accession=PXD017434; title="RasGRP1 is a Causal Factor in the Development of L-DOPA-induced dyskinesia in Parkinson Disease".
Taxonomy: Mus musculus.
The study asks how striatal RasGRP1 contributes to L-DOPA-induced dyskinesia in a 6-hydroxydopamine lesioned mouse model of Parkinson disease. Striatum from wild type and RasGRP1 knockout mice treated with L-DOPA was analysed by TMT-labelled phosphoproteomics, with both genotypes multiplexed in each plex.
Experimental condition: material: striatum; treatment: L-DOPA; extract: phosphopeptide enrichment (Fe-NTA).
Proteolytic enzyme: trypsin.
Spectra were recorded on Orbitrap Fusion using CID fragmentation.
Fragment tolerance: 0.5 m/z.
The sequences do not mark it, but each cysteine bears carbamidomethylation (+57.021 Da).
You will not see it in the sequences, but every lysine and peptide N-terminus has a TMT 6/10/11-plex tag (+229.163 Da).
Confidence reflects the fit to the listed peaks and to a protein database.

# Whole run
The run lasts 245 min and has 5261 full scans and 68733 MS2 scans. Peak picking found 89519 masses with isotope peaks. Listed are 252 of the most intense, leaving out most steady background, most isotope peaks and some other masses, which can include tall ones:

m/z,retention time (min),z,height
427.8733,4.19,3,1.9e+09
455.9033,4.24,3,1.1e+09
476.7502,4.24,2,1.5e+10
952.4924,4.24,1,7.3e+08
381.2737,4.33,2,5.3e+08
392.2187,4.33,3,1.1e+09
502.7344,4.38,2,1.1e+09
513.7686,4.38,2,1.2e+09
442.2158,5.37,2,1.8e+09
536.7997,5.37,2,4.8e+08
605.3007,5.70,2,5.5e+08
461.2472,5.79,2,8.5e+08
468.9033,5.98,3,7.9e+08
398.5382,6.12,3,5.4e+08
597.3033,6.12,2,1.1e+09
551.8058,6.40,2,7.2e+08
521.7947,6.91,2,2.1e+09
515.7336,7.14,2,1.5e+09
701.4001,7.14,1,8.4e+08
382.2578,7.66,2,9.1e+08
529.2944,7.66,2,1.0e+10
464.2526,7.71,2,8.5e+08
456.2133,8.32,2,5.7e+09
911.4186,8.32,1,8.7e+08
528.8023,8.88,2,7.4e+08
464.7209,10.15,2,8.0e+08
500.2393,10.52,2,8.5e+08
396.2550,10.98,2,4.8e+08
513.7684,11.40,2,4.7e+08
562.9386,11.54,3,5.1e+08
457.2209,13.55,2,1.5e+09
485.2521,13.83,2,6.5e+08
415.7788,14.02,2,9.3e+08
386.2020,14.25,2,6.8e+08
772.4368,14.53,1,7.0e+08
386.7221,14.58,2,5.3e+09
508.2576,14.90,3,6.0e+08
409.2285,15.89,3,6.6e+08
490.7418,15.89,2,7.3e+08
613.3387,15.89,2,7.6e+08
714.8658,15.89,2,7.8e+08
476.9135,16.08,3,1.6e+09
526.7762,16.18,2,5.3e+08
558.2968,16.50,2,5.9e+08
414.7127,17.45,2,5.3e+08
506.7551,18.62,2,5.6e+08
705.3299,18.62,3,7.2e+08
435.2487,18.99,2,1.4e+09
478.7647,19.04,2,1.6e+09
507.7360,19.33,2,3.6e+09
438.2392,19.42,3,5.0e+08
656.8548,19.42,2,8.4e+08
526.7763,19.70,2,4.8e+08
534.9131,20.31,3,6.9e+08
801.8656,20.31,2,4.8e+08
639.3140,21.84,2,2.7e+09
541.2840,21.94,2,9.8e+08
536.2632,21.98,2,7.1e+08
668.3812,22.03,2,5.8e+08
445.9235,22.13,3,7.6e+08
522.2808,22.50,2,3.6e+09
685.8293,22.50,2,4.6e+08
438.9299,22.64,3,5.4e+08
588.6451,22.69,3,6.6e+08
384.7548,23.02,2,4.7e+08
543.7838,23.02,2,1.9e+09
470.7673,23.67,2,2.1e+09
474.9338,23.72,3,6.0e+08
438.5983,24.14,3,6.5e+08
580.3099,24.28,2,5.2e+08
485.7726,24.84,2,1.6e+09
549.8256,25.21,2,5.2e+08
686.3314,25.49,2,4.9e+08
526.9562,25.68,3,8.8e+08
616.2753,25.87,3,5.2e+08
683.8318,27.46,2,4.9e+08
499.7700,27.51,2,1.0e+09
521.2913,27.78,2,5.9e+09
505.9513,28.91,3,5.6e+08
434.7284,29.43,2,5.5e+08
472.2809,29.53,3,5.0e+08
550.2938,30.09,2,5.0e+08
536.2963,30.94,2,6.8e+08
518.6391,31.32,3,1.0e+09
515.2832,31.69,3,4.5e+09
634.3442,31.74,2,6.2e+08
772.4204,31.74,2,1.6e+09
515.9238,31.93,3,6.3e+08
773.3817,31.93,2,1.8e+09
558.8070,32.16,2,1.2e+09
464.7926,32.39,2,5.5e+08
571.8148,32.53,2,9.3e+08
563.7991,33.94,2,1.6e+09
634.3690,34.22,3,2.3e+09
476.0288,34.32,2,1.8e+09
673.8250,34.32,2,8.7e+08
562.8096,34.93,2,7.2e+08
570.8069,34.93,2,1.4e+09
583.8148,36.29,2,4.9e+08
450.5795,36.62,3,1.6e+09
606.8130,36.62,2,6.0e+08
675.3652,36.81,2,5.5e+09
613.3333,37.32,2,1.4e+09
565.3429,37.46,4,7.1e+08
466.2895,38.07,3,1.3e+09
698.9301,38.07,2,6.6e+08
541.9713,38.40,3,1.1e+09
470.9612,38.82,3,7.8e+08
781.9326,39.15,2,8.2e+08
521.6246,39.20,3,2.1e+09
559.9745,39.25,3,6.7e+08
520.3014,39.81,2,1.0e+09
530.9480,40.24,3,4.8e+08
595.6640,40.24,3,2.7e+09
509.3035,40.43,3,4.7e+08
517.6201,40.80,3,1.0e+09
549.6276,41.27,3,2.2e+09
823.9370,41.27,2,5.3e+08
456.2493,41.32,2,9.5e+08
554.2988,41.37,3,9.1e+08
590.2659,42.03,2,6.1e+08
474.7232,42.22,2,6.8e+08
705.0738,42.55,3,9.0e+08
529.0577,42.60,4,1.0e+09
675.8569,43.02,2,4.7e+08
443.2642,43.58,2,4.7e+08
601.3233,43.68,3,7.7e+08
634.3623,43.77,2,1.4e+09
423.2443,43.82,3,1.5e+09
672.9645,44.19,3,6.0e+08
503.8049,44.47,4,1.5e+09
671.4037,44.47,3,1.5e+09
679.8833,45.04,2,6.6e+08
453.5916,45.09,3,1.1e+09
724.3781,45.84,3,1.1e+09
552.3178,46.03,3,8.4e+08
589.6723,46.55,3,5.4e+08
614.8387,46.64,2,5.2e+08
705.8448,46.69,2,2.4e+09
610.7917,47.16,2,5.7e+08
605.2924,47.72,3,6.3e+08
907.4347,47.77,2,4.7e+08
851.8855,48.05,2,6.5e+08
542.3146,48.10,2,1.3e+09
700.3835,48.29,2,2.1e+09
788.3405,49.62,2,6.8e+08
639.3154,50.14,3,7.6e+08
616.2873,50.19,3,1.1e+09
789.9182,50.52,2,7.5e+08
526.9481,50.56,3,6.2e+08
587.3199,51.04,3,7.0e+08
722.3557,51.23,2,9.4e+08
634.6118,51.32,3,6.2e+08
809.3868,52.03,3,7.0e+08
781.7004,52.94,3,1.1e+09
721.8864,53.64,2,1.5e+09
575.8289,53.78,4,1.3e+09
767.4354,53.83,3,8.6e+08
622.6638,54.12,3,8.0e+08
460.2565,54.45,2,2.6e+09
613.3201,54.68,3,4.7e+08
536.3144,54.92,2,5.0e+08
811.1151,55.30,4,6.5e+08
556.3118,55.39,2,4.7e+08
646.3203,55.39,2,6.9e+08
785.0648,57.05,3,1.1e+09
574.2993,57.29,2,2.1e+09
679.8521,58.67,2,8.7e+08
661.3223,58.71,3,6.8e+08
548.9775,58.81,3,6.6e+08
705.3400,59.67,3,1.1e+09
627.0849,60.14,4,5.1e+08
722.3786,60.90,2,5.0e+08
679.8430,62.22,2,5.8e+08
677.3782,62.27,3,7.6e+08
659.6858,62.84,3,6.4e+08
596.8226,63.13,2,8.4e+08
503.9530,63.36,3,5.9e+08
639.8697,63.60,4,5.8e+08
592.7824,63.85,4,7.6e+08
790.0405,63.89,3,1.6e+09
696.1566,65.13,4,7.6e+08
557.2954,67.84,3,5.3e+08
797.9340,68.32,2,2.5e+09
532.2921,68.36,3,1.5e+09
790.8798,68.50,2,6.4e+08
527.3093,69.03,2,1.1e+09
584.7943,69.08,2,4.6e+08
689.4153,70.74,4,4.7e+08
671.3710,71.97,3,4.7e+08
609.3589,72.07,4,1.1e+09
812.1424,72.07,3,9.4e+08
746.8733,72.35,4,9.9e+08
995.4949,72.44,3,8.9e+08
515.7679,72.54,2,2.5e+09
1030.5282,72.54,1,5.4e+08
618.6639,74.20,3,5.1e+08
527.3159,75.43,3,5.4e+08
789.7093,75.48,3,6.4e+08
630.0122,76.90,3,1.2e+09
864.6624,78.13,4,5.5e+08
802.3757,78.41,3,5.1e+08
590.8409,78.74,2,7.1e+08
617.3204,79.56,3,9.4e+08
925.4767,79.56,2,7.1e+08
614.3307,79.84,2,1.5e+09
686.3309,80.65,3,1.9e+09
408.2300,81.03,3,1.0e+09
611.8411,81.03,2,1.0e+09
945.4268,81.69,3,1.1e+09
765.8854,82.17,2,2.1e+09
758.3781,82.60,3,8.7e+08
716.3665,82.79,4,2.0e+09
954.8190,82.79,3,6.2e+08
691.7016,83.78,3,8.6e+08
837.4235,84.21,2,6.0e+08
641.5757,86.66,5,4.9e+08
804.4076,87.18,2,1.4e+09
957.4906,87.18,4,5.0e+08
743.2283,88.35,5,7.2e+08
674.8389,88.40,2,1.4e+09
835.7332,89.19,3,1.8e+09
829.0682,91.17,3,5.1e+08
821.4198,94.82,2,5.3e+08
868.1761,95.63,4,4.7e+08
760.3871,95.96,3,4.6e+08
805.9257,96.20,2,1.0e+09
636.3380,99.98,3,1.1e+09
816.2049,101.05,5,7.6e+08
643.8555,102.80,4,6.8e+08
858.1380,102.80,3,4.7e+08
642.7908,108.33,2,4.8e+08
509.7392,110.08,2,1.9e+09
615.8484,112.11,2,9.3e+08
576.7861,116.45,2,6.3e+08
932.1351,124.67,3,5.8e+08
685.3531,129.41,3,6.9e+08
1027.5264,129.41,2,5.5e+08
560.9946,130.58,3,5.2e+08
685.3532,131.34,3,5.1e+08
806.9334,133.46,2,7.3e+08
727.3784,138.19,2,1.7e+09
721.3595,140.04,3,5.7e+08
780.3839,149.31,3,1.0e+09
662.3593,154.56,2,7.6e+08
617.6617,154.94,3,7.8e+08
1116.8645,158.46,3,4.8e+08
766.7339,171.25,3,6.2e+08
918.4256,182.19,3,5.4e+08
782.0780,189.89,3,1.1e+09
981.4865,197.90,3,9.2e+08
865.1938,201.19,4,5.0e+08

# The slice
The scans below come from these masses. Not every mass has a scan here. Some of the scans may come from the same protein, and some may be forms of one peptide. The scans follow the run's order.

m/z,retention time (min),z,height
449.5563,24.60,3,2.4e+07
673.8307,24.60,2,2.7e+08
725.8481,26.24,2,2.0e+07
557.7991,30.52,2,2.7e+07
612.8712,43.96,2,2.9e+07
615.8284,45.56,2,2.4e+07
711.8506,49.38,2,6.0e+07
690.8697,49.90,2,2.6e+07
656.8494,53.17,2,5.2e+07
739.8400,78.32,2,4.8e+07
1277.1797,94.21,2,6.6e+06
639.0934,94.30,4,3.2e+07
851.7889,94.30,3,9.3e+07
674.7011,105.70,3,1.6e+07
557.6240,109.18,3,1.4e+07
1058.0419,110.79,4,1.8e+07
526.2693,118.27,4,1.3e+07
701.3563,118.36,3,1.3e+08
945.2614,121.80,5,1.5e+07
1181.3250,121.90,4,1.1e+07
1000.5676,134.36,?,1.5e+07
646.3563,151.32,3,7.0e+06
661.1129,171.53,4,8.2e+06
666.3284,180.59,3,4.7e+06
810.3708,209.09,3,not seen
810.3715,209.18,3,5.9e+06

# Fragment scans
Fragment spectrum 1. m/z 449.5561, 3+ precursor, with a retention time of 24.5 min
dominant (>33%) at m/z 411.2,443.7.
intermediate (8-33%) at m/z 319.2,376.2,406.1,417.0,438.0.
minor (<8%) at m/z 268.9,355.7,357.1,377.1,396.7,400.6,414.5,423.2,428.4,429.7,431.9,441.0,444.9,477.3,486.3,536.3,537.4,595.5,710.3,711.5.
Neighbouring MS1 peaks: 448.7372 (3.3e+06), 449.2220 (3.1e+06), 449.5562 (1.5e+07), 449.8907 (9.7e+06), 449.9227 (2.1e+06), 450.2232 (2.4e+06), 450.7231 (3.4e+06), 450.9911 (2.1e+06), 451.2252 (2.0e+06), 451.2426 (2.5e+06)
Peak identities: 268.9 = y(2)²⁺, 319.2 = y(3)²⁺, 376.2 = y(1) or y(4)²⁺, 406.1 = b(5)²⁺, 417.0 = p-H3PO4³⁺, 443.7 = p-H2O³⁺, 477.3 = b(6)-H2O²⁺, 536.3 = y(2), 537.4 = y(2) iso1, 710.3 = b(4)
Proposed sequence: QT(+79.97)GNTCK, 0.98
Protein: Synaptophysin (Syp, Q62277)

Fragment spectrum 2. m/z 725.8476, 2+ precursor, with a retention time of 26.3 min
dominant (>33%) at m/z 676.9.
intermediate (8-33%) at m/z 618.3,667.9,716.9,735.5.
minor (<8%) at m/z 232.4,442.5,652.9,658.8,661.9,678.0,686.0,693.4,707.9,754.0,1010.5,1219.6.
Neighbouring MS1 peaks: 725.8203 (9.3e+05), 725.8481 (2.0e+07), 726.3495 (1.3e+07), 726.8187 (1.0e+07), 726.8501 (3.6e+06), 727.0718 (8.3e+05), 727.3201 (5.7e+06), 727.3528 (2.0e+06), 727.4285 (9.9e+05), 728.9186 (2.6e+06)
Peak identities: 232.4 = y(2), 442.5 = b(2), 618.3 = y(6), 676.9 = p-H3PO4²⁺, 716.9 = p-H2O²⁺, 735.5 = b(5)-H3PO4, 1010.5 = y(10)-H3PO4, 1219.6 = b(9)
Proposed sequence: IVHSS(+79.97)PSSDGR, 0.80; alternatively IVHS(+79.97)SPSSDGR, 0.10
Same sequence; the site is what is uncertain.
Protein: Oxysterol-binding protein 2 (Osbp2, Q5QNQ6)

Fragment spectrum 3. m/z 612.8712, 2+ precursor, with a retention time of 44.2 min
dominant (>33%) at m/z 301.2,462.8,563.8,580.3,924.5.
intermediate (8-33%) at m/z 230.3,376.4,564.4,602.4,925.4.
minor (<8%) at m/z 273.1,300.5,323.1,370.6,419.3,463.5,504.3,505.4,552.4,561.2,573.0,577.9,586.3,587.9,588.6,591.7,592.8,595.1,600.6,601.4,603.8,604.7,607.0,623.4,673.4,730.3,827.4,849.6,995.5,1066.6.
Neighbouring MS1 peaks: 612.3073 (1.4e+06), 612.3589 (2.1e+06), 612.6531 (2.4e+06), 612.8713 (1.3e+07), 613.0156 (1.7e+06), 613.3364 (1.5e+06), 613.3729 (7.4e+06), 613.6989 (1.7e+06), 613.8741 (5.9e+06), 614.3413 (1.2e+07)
Peak identities: 301.2 = b(1), 376.4 = y(1), 462.8 = y(7)²⁺, 552.4 = b(4), 602.4 = y(3), 603.8 = p-H2O²⁺, 623.4 = b(5), 673.4 = y(4), 827.4 = y(6), 849.6 = b(7), 924.5 = y(7), 925.4 = y(7) iso1
Proposed sequence: APPGAPEK, 0.98
Protein: Synaptophysin (Syp, Q62277)

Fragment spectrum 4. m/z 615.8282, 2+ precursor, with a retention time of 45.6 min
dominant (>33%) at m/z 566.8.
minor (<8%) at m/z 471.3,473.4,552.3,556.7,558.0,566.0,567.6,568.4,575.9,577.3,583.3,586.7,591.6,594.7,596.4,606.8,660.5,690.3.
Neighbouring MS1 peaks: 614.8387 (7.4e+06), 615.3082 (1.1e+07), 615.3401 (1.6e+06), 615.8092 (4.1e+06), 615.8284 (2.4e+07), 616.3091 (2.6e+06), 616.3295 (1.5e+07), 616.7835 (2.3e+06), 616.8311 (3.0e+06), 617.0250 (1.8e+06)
Peak identities: 566.8 = p-H3PO4²⁺, 606.8 = p-H2O²⁺
Proposed sequence: S(+79.97)GSLSGGK, 0.50; alternatively SGS(+79.97)LSGGK, 0.40
Same sequence; the site is what is uncertain.
Protein: Roundabout guidance receptor 2 (Robo2, A0AAQ4VMV1)

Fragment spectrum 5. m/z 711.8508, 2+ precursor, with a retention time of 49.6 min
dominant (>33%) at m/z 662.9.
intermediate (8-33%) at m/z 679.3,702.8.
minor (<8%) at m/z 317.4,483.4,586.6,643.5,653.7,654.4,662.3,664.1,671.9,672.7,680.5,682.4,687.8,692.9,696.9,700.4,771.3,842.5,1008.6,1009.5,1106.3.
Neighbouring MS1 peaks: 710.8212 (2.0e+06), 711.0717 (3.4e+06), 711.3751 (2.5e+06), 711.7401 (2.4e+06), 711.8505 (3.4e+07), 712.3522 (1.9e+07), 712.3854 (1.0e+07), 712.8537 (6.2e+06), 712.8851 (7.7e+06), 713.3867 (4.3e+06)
Peak identities: 483.4 = b(3)-H3PO4, 662.9 = p-H3PO4²⁺, 702.8 = p-H2O²⁺, 842.5 = y(10), 1008.6 = y(12)-H3PO4, 1106.3 = y(12)
Proposed sequence: SPS(+79.97)AAGPSGGGLR, 0.90; alternatively S(+79.97)PSAAGPSGGGLR, 0.10
Same sequence; the site is what is uncertain.
Protein: Sphingosine 1-phosphate receptor 5 (S1pr5, Q91X56)

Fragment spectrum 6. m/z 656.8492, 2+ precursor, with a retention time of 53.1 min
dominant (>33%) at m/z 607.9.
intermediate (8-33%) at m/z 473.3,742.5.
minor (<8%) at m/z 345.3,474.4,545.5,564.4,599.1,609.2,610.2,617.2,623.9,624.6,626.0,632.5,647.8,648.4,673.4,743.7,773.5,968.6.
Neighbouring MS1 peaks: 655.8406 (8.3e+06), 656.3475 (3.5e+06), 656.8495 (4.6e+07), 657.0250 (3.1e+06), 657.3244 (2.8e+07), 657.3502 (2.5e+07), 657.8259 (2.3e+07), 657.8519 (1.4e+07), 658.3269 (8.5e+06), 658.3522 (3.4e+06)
Peak identities: 345.3 = b(1), 473.3 = y(2), 474.4 = y(2) iso1, 607.9 = p-H3PO4²⁺, 647.8 = p-H2O²⁺, 673.4 = b(4), 742.5 = b(5)-H3PO4
Proposed sequence: DSIQS(+79.97)PK, 0.55; alternatively another sequence or form, 0.45
Protein: Rab11 family-interacting protein 5 (Rab11fip5, Q6ZQ33), if the peptide is right

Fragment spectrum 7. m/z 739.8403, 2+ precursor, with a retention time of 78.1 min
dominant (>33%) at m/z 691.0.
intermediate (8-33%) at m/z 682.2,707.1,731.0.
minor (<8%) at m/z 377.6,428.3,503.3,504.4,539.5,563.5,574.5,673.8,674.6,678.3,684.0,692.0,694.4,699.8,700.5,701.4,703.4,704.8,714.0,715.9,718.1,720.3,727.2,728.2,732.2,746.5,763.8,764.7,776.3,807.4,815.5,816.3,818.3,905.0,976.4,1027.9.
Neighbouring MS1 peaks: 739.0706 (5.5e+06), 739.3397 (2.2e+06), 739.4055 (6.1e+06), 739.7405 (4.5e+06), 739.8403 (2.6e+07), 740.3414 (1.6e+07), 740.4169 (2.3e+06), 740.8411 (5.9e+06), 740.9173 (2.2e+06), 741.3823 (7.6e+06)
Peak identities: 563.5 = b(3)-H3PO4, 678.3 = b(4)-H3PO4, 691.0 = p-H3PO4²⁺, 703.4 = y(6), 731.0 = p-H2O²⁺, 776.3 = b(4), 807.4 = b(5)-H3PO4, 818.3 = y(7)
Proposed sequence: TYS(+79.97)DEASQLR, 0.70; alternatively T(+79.97)YSDEASQLR, 0.20
Same sequence; the site is what is uncertain.
Protein: Rab11 family-interacting protein 5 (Rab11fip5, Q6ZQ33)

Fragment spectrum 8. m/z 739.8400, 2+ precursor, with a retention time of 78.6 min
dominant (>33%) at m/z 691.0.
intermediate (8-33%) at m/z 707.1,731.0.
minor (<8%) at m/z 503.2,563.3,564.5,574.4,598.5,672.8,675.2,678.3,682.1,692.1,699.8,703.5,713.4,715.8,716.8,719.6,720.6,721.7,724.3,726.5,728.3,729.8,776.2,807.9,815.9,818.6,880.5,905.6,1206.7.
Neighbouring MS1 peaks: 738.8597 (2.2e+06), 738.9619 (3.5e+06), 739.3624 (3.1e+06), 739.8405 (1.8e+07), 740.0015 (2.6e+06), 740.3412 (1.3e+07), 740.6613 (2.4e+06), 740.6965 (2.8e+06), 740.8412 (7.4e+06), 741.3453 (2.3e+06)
Peak identities: 563.3 = b(3)-H3PO4, 574.4 = y(5), 678.3 = b(4)-H3PO4, 691.0 = p-H3PO4²⁺, 703.5 = y(6), 731.0 = p-H2O²⁺, 776.2 = b(4), 818.6 = y(7), 1206.7 = b(9)-H3PO4
Proposed sequence: TYS(+79.97)DEASQLR, 0.70; alternatively T(+79.97)YSDEASQLR, 0.30
Same sequence; the site is what is uncertain.
Protein: Rab11 family-interacting protein 5 (Rab11fip5, Q6ZQ33)

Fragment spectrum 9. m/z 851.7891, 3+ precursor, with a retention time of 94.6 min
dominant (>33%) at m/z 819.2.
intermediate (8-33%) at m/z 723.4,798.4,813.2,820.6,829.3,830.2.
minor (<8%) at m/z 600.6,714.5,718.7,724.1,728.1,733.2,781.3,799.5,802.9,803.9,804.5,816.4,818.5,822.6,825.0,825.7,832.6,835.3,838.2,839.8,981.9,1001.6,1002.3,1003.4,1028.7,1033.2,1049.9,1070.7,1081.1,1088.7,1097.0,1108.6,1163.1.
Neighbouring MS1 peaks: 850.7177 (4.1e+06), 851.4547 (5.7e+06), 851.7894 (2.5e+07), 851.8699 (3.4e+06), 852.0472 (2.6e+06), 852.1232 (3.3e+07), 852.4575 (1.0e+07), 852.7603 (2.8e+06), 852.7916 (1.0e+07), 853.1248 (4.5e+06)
Peak identities: 723.4 = y(9)²⁺, 728.1 = b(12)-H3PO4²⁺, 798.4 = b(8)-H3PO4, 819.2 = p-H3PO4³⁺, 825.7 = b(13)²⁺, 829.3 = y(11)²⁺, 1001.6 = y(7), 1033.2 = b(17)²⁺, 1088.7 = y(8), 1108.6 = b(10)
Proposed sequence: LGTGGGGS(+79.97)PDKSPSAQELK, 0.85; alternatively LGT(+79.97)GGGGSPDKSPSAQELK, 0.05
Same sequence; the site is what is uncertain.
Protein: E3 ubiquitin-protein ligase CHIP (Stub1, Q9WUD1)

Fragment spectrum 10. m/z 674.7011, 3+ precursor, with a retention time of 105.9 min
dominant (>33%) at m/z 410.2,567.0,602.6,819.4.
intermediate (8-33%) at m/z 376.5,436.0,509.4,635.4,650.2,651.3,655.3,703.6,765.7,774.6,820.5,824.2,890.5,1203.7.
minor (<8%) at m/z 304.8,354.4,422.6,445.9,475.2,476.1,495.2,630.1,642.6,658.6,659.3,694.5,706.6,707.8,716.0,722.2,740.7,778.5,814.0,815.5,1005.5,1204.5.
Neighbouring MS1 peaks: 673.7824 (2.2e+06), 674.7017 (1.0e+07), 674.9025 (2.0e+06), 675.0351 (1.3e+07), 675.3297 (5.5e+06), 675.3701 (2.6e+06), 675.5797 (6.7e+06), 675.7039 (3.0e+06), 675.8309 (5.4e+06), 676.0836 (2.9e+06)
Peak identities: 304.8 = b(3)²⁺, 354.4 = b(4)²⁺, 376.5 = y(1), 410.2 = y(5)²⁺, 436.0 = b(5)²⁺, 445.9 = y(6)²⁺, 475.2 = y(2), 509.4 = b(6)²⁺, 567.0 = b(7)²⁺, 602.6 = b(8)²⁺, 635.4 = y(3), 658.6 = y(9)²⁺, 694.5 = b(10)²⁺, 707.8 = y(10)²⁺, 765.7 = b(11)-H2O²⁺, 774.6 = b(11)²⁺, 819.4 = y(5), 820.5 = y(5) iso1, 824.2 = b(12)²⁺, 890.5 = y(6), 1005.5 = y(7), 1203.7 = b(8), 1204.5 = b(8) iso1
Proposed sequence: LHQVYFDAPSCVK, 0.99
Protein: Synaptophysin (Syp, Q62277)

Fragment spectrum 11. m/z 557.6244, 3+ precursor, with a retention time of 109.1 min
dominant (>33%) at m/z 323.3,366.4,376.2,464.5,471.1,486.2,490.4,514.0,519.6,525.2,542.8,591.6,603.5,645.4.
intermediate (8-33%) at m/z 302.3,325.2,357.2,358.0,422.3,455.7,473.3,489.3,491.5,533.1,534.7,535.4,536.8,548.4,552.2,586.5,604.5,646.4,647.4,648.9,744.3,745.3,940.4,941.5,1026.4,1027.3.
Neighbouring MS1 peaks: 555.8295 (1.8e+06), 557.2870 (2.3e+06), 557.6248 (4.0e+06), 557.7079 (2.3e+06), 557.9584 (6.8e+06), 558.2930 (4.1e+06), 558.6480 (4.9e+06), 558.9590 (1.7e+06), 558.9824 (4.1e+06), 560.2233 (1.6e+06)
Peak identities: 302.3 = y(3)²⁺, 366.4 = y(4)²⁺, 376.2 = y(1), 464.5 = y(6)²⁺, 471.1 = b(6)²⁺, 473.3 = y(2)-NH3, 486.2 = b(7)-H3PO4²⁺, 490.4 = y(2), 491.5 = y(2) iso1, 525.2 = p-H3PO4³⁺, 534.7 = b(7)²⁺, 591.6 = b(8)²⁺, 603.5 = y(3), 604.5 = y(3) iso1, 744.3 = b(4), 940.4 = b(6), 941.5 = b(6) iso1
Proposed sequence: S(+79.97)ESMPVQLNK, 0.55; alternatively SES(+79.97)MPVQLNK, 0.45
Same sequence; the site is what is uncertain.
Protein: TBC1 domain family member 5 (Tbc1d5, Q80XQ2)

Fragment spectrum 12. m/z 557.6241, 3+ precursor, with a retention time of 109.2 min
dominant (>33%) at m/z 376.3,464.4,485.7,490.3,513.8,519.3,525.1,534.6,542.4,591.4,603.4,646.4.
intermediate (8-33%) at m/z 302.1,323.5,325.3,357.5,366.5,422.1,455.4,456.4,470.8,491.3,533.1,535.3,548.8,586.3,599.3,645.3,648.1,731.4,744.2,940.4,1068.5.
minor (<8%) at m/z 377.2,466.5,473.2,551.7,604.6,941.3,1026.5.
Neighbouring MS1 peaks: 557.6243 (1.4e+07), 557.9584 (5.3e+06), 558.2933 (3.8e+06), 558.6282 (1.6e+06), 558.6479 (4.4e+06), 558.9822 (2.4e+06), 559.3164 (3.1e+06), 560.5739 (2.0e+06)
Peak identities: 302.1 = y(3)²⁺, 366.5 = y(4)²⁺, 376.3 = y(1), 377.2 = y(1) iso1, 422.1 = b(6)-H3PO4²⁺, 464.4 = y(6)²⁺, 470.8 = b(6)²⁺, 473.2 = y(2)-NH3, 485.7 = b(7)-H3PO4²⁺, 490.3 = y(2), 491.3 = y(2) iso1, 525.1 = p-H3PO4³⁺, 534.6 = b(7)²⁺, 542.4 = b(8)-H3PO4²⁺, 551.7 = p-H2O³⁺, 586.3 = y(3)-NH3, 591.4 = b(8)²⁺, 599.3 = b(9)-H3PO4²⁺, 603.4 = y(3), 604.6 = y(3) iso1, 646.4 = b(4)-H3PO4, 648.1 = b(9)²⁺, 731.4 = y(4), 744.2 = b(4), 940.4 = b(6), 941.3 = b(6) iso1, 1068.5 = b(7)
Proposed sequence: S(+79.97)ESMPVQLNK, 0.60; alternatively SES(+79.97)MPVQLNK, 0.35
Same sequence; the site is what is uncertain.
Protein: TBC1 domain family member 5 (Tbc1d5, Q80XQ2)

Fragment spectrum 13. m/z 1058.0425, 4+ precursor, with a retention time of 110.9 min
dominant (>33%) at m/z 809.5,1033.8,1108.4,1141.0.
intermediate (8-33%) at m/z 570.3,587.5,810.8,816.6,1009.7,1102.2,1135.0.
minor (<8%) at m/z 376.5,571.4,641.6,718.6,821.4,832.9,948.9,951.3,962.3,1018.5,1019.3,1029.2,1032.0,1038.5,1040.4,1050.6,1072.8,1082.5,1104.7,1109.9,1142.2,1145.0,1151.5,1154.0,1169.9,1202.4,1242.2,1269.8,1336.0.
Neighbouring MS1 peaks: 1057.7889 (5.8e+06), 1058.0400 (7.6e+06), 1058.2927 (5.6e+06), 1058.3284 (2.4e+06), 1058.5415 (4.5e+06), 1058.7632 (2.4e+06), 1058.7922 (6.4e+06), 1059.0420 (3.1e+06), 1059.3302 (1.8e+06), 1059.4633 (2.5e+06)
Peak identities: 570.3 = y(3) or b(8)²⁺, 641.6 = y(4), 718.6 = y(10)²⁺, 809.5 = y(6), 816.6 = y(12)²⁺, 821.4 = b(5)-NH3, 962.3 = y(14)²⁺, 1009.7 = y(15)-H2O²⁺, 1082.5 = b(7), 1102.2 = b(26)³⁺, 1104.7 = b(19)-H3PO4²⁺, 1135.0 = b(27)-NH3³⁺ or b(27)-H2O³⁺, 1141.0 = b(27)³⁺, 1336.0 = y(21)²⁺
Proposed sequence: GS(+79.97)IDREDGSFQGPTGNQHIYQPVGKPDPAAPPK picked at isotope +1, 0.40; alternatively GSIDREDGS(+79.97)FQGPTGNQHIYQPVGKPDPAAPPK picked at isotope +1, 0.25; alternatively GSIDREDGSFQGPT(+79.97)GNQHIYQPVGKPDPAAPPK picked at isotope +1, 0.20; alternatively another sequence or form, 0.15
Same sequence; the site is what is uncertain.
Protein: Focal adhesion kinase 1 (Ptk2, P34152)

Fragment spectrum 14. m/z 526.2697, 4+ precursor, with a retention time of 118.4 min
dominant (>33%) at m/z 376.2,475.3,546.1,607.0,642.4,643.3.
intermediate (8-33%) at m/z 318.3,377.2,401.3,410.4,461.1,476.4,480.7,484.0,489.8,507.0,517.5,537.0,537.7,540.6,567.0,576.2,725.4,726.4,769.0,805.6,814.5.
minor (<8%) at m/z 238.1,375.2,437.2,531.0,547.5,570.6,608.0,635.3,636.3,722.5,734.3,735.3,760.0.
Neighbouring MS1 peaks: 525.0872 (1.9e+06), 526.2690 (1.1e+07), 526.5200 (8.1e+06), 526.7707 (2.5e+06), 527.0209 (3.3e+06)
Compared with scan 10, the neutral mass is about 79.97 Da heavier. Recurring here: scan 10's y(1), y(2), y(3) and y(5)²⁺. Moved by the same mass, divided by the ion's charge: that scan's b(7)²⁺ to 607.0, b(8)²⁺ to 642.4, b(10)²⁺ to 734.3, b(11)²⁺ to 814.5.
Peak identities: 238.1 = y(2)²⁺, 318.3 = y(3)²⁺, 376.2 = y(1), 377.2 = y(1) iso1, 410.4 = y(5)²⁺, 475.3 = y(2), 476.4 = y(2) iso1, 607.0 = b(7)²⁺, 635.3 = y(3), 642.4 = b(8)²⁺, 722.5 = y(4), 725.4 = b(10)-H2O²⁺, 734.3 = b(10)²⁺, 814.5 = b(11)²⁺
Proposed sequence: LHQVY(+79.97)FDAPSCVK, 0.99
Protein: Synaptophysin (Syp, Q62277)

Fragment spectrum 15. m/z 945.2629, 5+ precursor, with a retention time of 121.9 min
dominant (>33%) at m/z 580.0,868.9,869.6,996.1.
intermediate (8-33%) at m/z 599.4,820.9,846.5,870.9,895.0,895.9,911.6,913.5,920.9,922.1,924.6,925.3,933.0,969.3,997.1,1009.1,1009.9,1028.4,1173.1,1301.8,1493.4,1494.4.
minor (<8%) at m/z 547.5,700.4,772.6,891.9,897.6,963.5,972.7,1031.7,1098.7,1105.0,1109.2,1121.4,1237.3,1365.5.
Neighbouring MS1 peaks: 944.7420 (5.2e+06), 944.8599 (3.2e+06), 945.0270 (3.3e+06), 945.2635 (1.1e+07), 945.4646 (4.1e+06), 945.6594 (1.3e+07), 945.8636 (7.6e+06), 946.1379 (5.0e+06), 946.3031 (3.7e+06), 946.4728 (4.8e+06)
Peak identities: 599.4 = y(8)²⁺, 700.4 = b(6), 820.9 = y(12)²⁺, 868.9 = y(13)²⁺, 895.0 = b(15)²⁺, 895.9 = b(16)-H3PO4²⁺, 933.0 = y(14)²⁺, 972.7 = y(6), 1493.4 = b(25)²⁺
Proposed sequence: LSAGAAPSEES(+79.97)PERPVEPTEEQQQQPPTEDPQFLHQAK picked at isotope +1, 0.65; alternatively LSAGAAPS(+79.97)EESPERPVEPTEEQQQQPPTEDPQFLHQAK picked at isotope +1, 0.20; alternatively another sequence or form, 0.15
Same sequence; the site is what is uncertain.
Protein: Synapse-associated protein 1 (Syap1, Q9D5V6)

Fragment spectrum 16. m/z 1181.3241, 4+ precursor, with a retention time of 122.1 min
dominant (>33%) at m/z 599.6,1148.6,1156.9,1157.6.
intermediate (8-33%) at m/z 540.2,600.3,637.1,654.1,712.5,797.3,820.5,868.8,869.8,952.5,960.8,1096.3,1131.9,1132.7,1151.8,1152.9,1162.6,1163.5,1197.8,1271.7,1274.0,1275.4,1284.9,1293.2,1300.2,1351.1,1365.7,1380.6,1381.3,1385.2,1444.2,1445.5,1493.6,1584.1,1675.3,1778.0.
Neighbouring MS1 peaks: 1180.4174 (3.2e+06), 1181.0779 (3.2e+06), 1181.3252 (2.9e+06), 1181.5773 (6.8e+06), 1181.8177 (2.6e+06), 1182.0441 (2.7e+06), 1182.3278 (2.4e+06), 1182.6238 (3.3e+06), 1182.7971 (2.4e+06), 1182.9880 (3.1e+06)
Peak identities: 540.2 = b(4)-H2O, 599.6 = y(8)²⁺, 712.5 = y(4), 797.3 = b(7) or b(14)-H3PO4²⁺, 820.5 = y(12)²⁺, 1156.9 = p-H3PO4⁴⁺, 1197.8 = y(8), 1380.6 = b(24)-H3PO4²⁺, 1444.2 = b(25)-H3PO4²⁺, 1493.6 = b(25)²⁺
Proposed sequence: LSAGAAPSEES(+79.97)PERPVEPTEEQQQQPPTEDPQFLHQAK picked at isotope +1, 0.25; alternatively LS(+79.97)AGAAPSEESPERPVEPTEEQQQQPPTEDPQFLHQAK picked at isotope +1, 0.20; alternatively LSAGAAPSEESPERPVEPT(+79.97)EEQQQQPPTEDPQFLHQAK picked at isotope +1, 0.05; alternatively LSAGAAPS(+79.97)EESPERPVEPTEEQQQQPPTEDPQFLHQAK picked at isotope +1, 0.05; alternatively another sequence or form, 0.45
Same sequence; the site is what is uncertain.
Protein: Synapse-associated protein 1 (Syap1, Q9D5V6), if the peptide is right

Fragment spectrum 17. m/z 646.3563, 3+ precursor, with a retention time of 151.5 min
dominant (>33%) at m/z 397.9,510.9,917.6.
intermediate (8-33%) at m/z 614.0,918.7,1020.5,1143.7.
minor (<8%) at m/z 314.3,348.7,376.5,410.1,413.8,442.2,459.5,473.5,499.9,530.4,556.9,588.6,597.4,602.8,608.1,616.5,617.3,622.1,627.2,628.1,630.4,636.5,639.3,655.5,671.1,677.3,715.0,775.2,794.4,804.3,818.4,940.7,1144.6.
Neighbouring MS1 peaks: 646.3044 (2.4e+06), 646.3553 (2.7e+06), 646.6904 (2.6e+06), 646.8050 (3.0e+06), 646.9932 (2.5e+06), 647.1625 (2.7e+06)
Peak identities: 348.7 = y(5)-H3PO4²⁺, 397.9 = y(5)²⁺, 510.9 = y(7)²⁺, 530.4 = y(3), 614.0 = p-H3PO4³⁺, 655.5 = b(4), 794.4 = y(5), 818.4 = b(5), 917.6 = b(6), 918.7 = b(6) iso1, 1020.5 = y(7), 1143.7 = b(8), 1144.6 = b(8) iso1
Proposed sequence: LALQYVPEPS(+79.97)PGK, 0.99
Protein: Synaptotagmin-like protein 2 (Sytl2, Q99N50)

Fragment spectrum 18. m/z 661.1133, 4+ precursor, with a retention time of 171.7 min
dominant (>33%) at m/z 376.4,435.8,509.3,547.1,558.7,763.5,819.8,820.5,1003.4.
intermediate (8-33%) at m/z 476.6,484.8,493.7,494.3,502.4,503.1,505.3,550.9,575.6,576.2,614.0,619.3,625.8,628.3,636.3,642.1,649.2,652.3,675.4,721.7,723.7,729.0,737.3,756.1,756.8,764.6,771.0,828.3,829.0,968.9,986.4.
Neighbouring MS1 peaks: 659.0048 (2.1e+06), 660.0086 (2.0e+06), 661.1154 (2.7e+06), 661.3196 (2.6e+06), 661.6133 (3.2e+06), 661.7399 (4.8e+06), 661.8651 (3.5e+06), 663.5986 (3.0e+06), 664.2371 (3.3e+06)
Peak identities: 376.4 = y(1), 502.4 = y(7)²⁺, 505.3 = y(2), 558.7 = y(8)²⁺ or y(11)³⁺, 619.3 = y(3), 628.3 = b(4)-H3PO4, 763.5 = b(9)²⁺, 771.0 = b(10)-H3PO4²⁺, 819.8 = b(10)²⁺ or b(11)-H3PO4²⁺, 968.9 = b(13)²⁺, 1003.4 = y(7)
Proposed sequence: SLS(+79.97)ELESLKLPAESNEK, 0.55; alternatively S(+79.97)LSELESLKLPAESNEK, 0.40; alternatively SLSELES(+79.97)LKLPAESNEK, 0.05
Same sequence; the site is what is uncertain.
Protein: Oxysterol-binding protein 1 (Osbp, Q3B7Z2)

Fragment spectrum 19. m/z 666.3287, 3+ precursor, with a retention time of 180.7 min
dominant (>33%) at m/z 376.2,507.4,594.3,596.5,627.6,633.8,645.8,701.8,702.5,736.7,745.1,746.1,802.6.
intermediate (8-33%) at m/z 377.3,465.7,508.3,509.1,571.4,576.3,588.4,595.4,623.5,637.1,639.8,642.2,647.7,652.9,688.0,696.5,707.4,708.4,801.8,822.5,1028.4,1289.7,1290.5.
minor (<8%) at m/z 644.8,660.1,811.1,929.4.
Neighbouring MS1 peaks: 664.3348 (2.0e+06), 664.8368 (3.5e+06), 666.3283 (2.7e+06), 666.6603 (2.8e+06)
Peak identities: 376.2 = y(1), 377.3 = y(1) iso1, 465.7 = b(7)-H3PO4²⁺, 507.4 = y(2), 508.3 = y(2) iso1, 571.4 = b(3), 576.3 = y(3)-H2O, 594.3 = y(3), 595.4 = y(3) iso1, 596.5 = b(9)-H3PO4²⁺, 633.8 = p-H3PO4³⁺, 652.9 = b(10)-H3PO4²⁺, 660.1 = p-H2O³⁺, 696.5 = b(11)-H3PO4²⁺, 701.8 = b(10)²⁺, 707.4 = y(4), 745.1 = b(11)²⁺, 801.8 = b(12)-H2O²⁺, 811.1 = b(12)²⁺, 822.5 = y(5), 929.4 = b(7)-H3PO4, 1289.7 = b(9), 1290.5 = b(9) iso1
Proposed sequence: NNLS(+79.97)ASMFDLSMK picked at isotope +1, 0.50; alternatively NNLSAS(+79.97)MFDLSMK picked at isotope +1, 0.45
Same sequence; the site is what is uncertain.
Protein: Rab11 family-interacting protein 5 (Rab11fip5, Q6ZQ33)

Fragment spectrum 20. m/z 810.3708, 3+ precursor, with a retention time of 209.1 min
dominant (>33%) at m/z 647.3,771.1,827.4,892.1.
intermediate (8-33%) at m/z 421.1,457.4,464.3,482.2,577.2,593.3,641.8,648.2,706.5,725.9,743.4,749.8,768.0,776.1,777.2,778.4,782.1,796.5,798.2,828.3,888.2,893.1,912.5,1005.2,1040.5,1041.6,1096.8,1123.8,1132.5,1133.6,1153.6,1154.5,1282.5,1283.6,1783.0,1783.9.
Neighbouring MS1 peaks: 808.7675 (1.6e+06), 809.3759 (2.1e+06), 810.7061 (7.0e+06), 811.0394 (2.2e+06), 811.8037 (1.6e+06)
Peak identities: 421.1 = y(4), 457.4 = b(3)-H3PO4, 593.3 = b(10)-H3PO4²⁺, 641.8 = b(10)²⁺, 647.3 = y(6), 648.2 = y(6) iso1, 706.5 = b(11)²⁺, 771.1 = b(12)²⁺, 776.1 = y(7), 827.4 = b(13)²⁺, 892.1 = b(14)²⁺, 912.5 = b(6), 1005.2 = b(16)²⁺, 1040.5 = b(8), 1041.6 = b(8) iso1, 1123.8 = b(19)-H2O²⁺, 1132.5 = b(19)²⁺, 1153.6 = b(9), 1154.5 = b(9) iso1, 1282.5 = b(10), 1283.6 = b(10) iso1, 1783.0 = b(14), 1783.9 = b(14) iso1
Proposed sequence: ASS(+79.97)PPYGALEEELEPEPSAF, 0.50; alternatively ASSPPY(+79.97)GALEEELEPEPSAF, 0.30; alternatively AS(+79.97)SPPYGALEEELEPEPSAF, 0.10
Same sequence; the site is what is uncertain.
Protein: Spermatogenesis-associated protein 2-like protein (Spata2l, Q8BNN1)

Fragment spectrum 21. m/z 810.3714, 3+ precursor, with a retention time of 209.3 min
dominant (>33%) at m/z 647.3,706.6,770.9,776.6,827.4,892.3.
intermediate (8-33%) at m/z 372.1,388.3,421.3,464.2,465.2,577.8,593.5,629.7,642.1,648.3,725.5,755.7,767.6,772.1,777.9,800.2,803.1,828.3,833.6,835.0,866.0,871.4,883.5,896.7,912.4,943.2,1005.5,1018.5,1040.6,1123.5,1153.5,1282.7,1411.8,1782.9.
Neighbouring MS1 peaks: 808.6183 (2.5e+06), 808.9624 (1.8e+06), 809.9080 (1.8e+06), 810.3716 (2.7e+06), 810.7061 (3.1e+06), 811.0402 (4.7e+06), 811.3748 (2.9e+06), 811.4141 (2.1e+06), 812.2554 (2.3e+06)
Peak identities: 388.3 = b(2), 421.3 = y(4), 642.1 = b(10)²⁺, 647.3 = y(6), 648.3 = y(6) iso1, 706.6 = b(11)²⁺, 770.9 = b(12)²⁺, 776.6 = y(7), 777.9 = p-H3PO4³⁺, 827.4 = b(13)²⁺, 871.4 = y(8)-H2O or b(7)-H3PO4, 892.3 = b(14)²⁺, 912.4 = b(6), 1018.5 = y(9), 1040.6 = b(8), 1123.5 = b(19)-H2O²⁺, 1153.5 = b(9), 1282.7 = b(10), 1411.8 = b(11), 1782.9 = b(14)
Proposed sequence: ASS(+79.97)PPYGALEEELEPEPSAF, 0.50; alternatively ASSPPY(+79.97)GALEEELEPEPSAF, 0.50
Same sequence; the site is what is uncertain.
Protein: Spermatogenesis-associated protein 2-like protein (Spata2l, Q8BNN1)

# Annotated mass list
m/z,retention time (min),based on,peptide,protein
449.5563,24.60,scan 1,QT(+79.97)GNTCK,Syp
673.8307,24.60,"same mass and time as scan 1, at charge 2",QT(+79.97)GNTCK,Syp
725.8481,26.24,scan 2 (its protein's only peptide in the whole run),IVHSS(+79.97)PSSDGR (site uncertain),Osbp2 (rests on one peptide)
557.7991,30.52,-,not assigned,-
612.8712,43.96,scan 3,APPGAPEK,Syp
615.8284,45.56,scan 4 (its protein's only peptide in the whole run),S(+79.97)GSLSGGK (site uncertain),Robo2 (rests on one peptide)
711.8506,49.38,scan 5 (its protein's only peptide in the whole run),SPS(+79.97)AAGPSGGGLR (site uncertain),S1pr5 (rests on one peptide)
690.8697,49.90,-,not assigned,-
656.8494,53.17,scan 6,DSIQS(+79.97)PK (uncertain),"Rab11fip5, if the peptide is right"
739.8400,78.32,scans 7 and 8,TYS(+79.97)DEASQLR (site uncertain),Rab11fip5
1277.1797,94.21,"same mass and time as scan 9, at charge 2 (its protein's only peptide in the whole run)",LGTGGGGS(+79.97)PDKSPSAQELK (site uncertain),Stub1 (rests on one peptide)
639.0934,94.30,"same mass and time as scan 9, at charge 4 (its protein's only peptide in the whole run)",LGTGGGGS(+79.97)PDKSPSAQELK (site uncertain),Stub1 (rests on one peptide)
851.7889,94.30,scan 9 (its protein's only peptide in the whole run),LGTGGGGS(+79.97)PDKSPSAQELK (site uncertain),Stub1 (rests on one peptide)
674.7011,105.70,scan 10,LHQVYFDAPSCVK,Syp
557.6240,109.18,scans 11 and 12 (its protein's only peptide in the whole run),S(+79.97)ESMPVQLNK (site uncertain),Tbc1d5 (rests on one peptide)
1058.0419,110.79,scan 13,GS(+79.97)IDREDGSFQGPTGNQHIYQPVGKPDPAAPPK picked at isotope +1 (site uncertain),Ptk2
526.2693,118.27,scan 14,LHQVY(+79.97)FDAPSCVK,Syp
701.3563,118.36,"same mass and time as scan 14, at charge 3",LHQVY(+79.97)FDAPSCVK,Syp
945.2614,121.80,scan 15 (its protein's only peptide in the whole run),LSAGAAPSEES(+79.97)PERPVEPTEEQQQQPPTEDPQFLHQAK picked at isotope +1 (site uncertain),Syap1 (rests on one peptide)
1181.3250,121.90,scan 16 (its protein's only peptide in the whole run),LSAGAAPSEES(+79.97)PERPVEPTEEQQQQPPTEDPQFLHQAK picked at isotope +1 (only a guess),"Syap1, if the peptide is right (rests on one peptide)"
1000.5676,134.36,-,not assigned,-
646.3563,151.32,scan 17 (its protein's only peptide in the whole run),LALQYVPEPS(+79.97)PGK,Sytl2 (rests on one peptide)
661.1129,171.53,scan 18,SLS(+79.97)ELESLKLPAESNEK (site uncertain),Osbp
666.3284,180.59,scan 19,NNLS(+79.97)ASMFDLSMK picked at isotope +1 (site uncertain),Rab11fip5
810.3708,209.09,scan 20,ASS(+79.97)PPYGALEEELEPEPSAF (site uncertain),Spata2l
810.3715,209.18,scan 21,ASS(+79.97)PPYGALEEELEPEPSAF (site uncertain),Spata2l

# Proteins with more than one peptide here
- Scans 1, 3, 10 and 14: 3 peptides of Synaptophysin (Syp, Q62277). These scans cover residues 77-89, 186-192 and 236-243 of its 314 residues.
- Scans 7, 8 and 19: 2 peptides of Rab11 family-interacting protein 5 (Rab11fip5, Q6ZQ33). These scans cover residues 206-218 and 340-349 of its 1353 residues. Scan 6 may belong here too.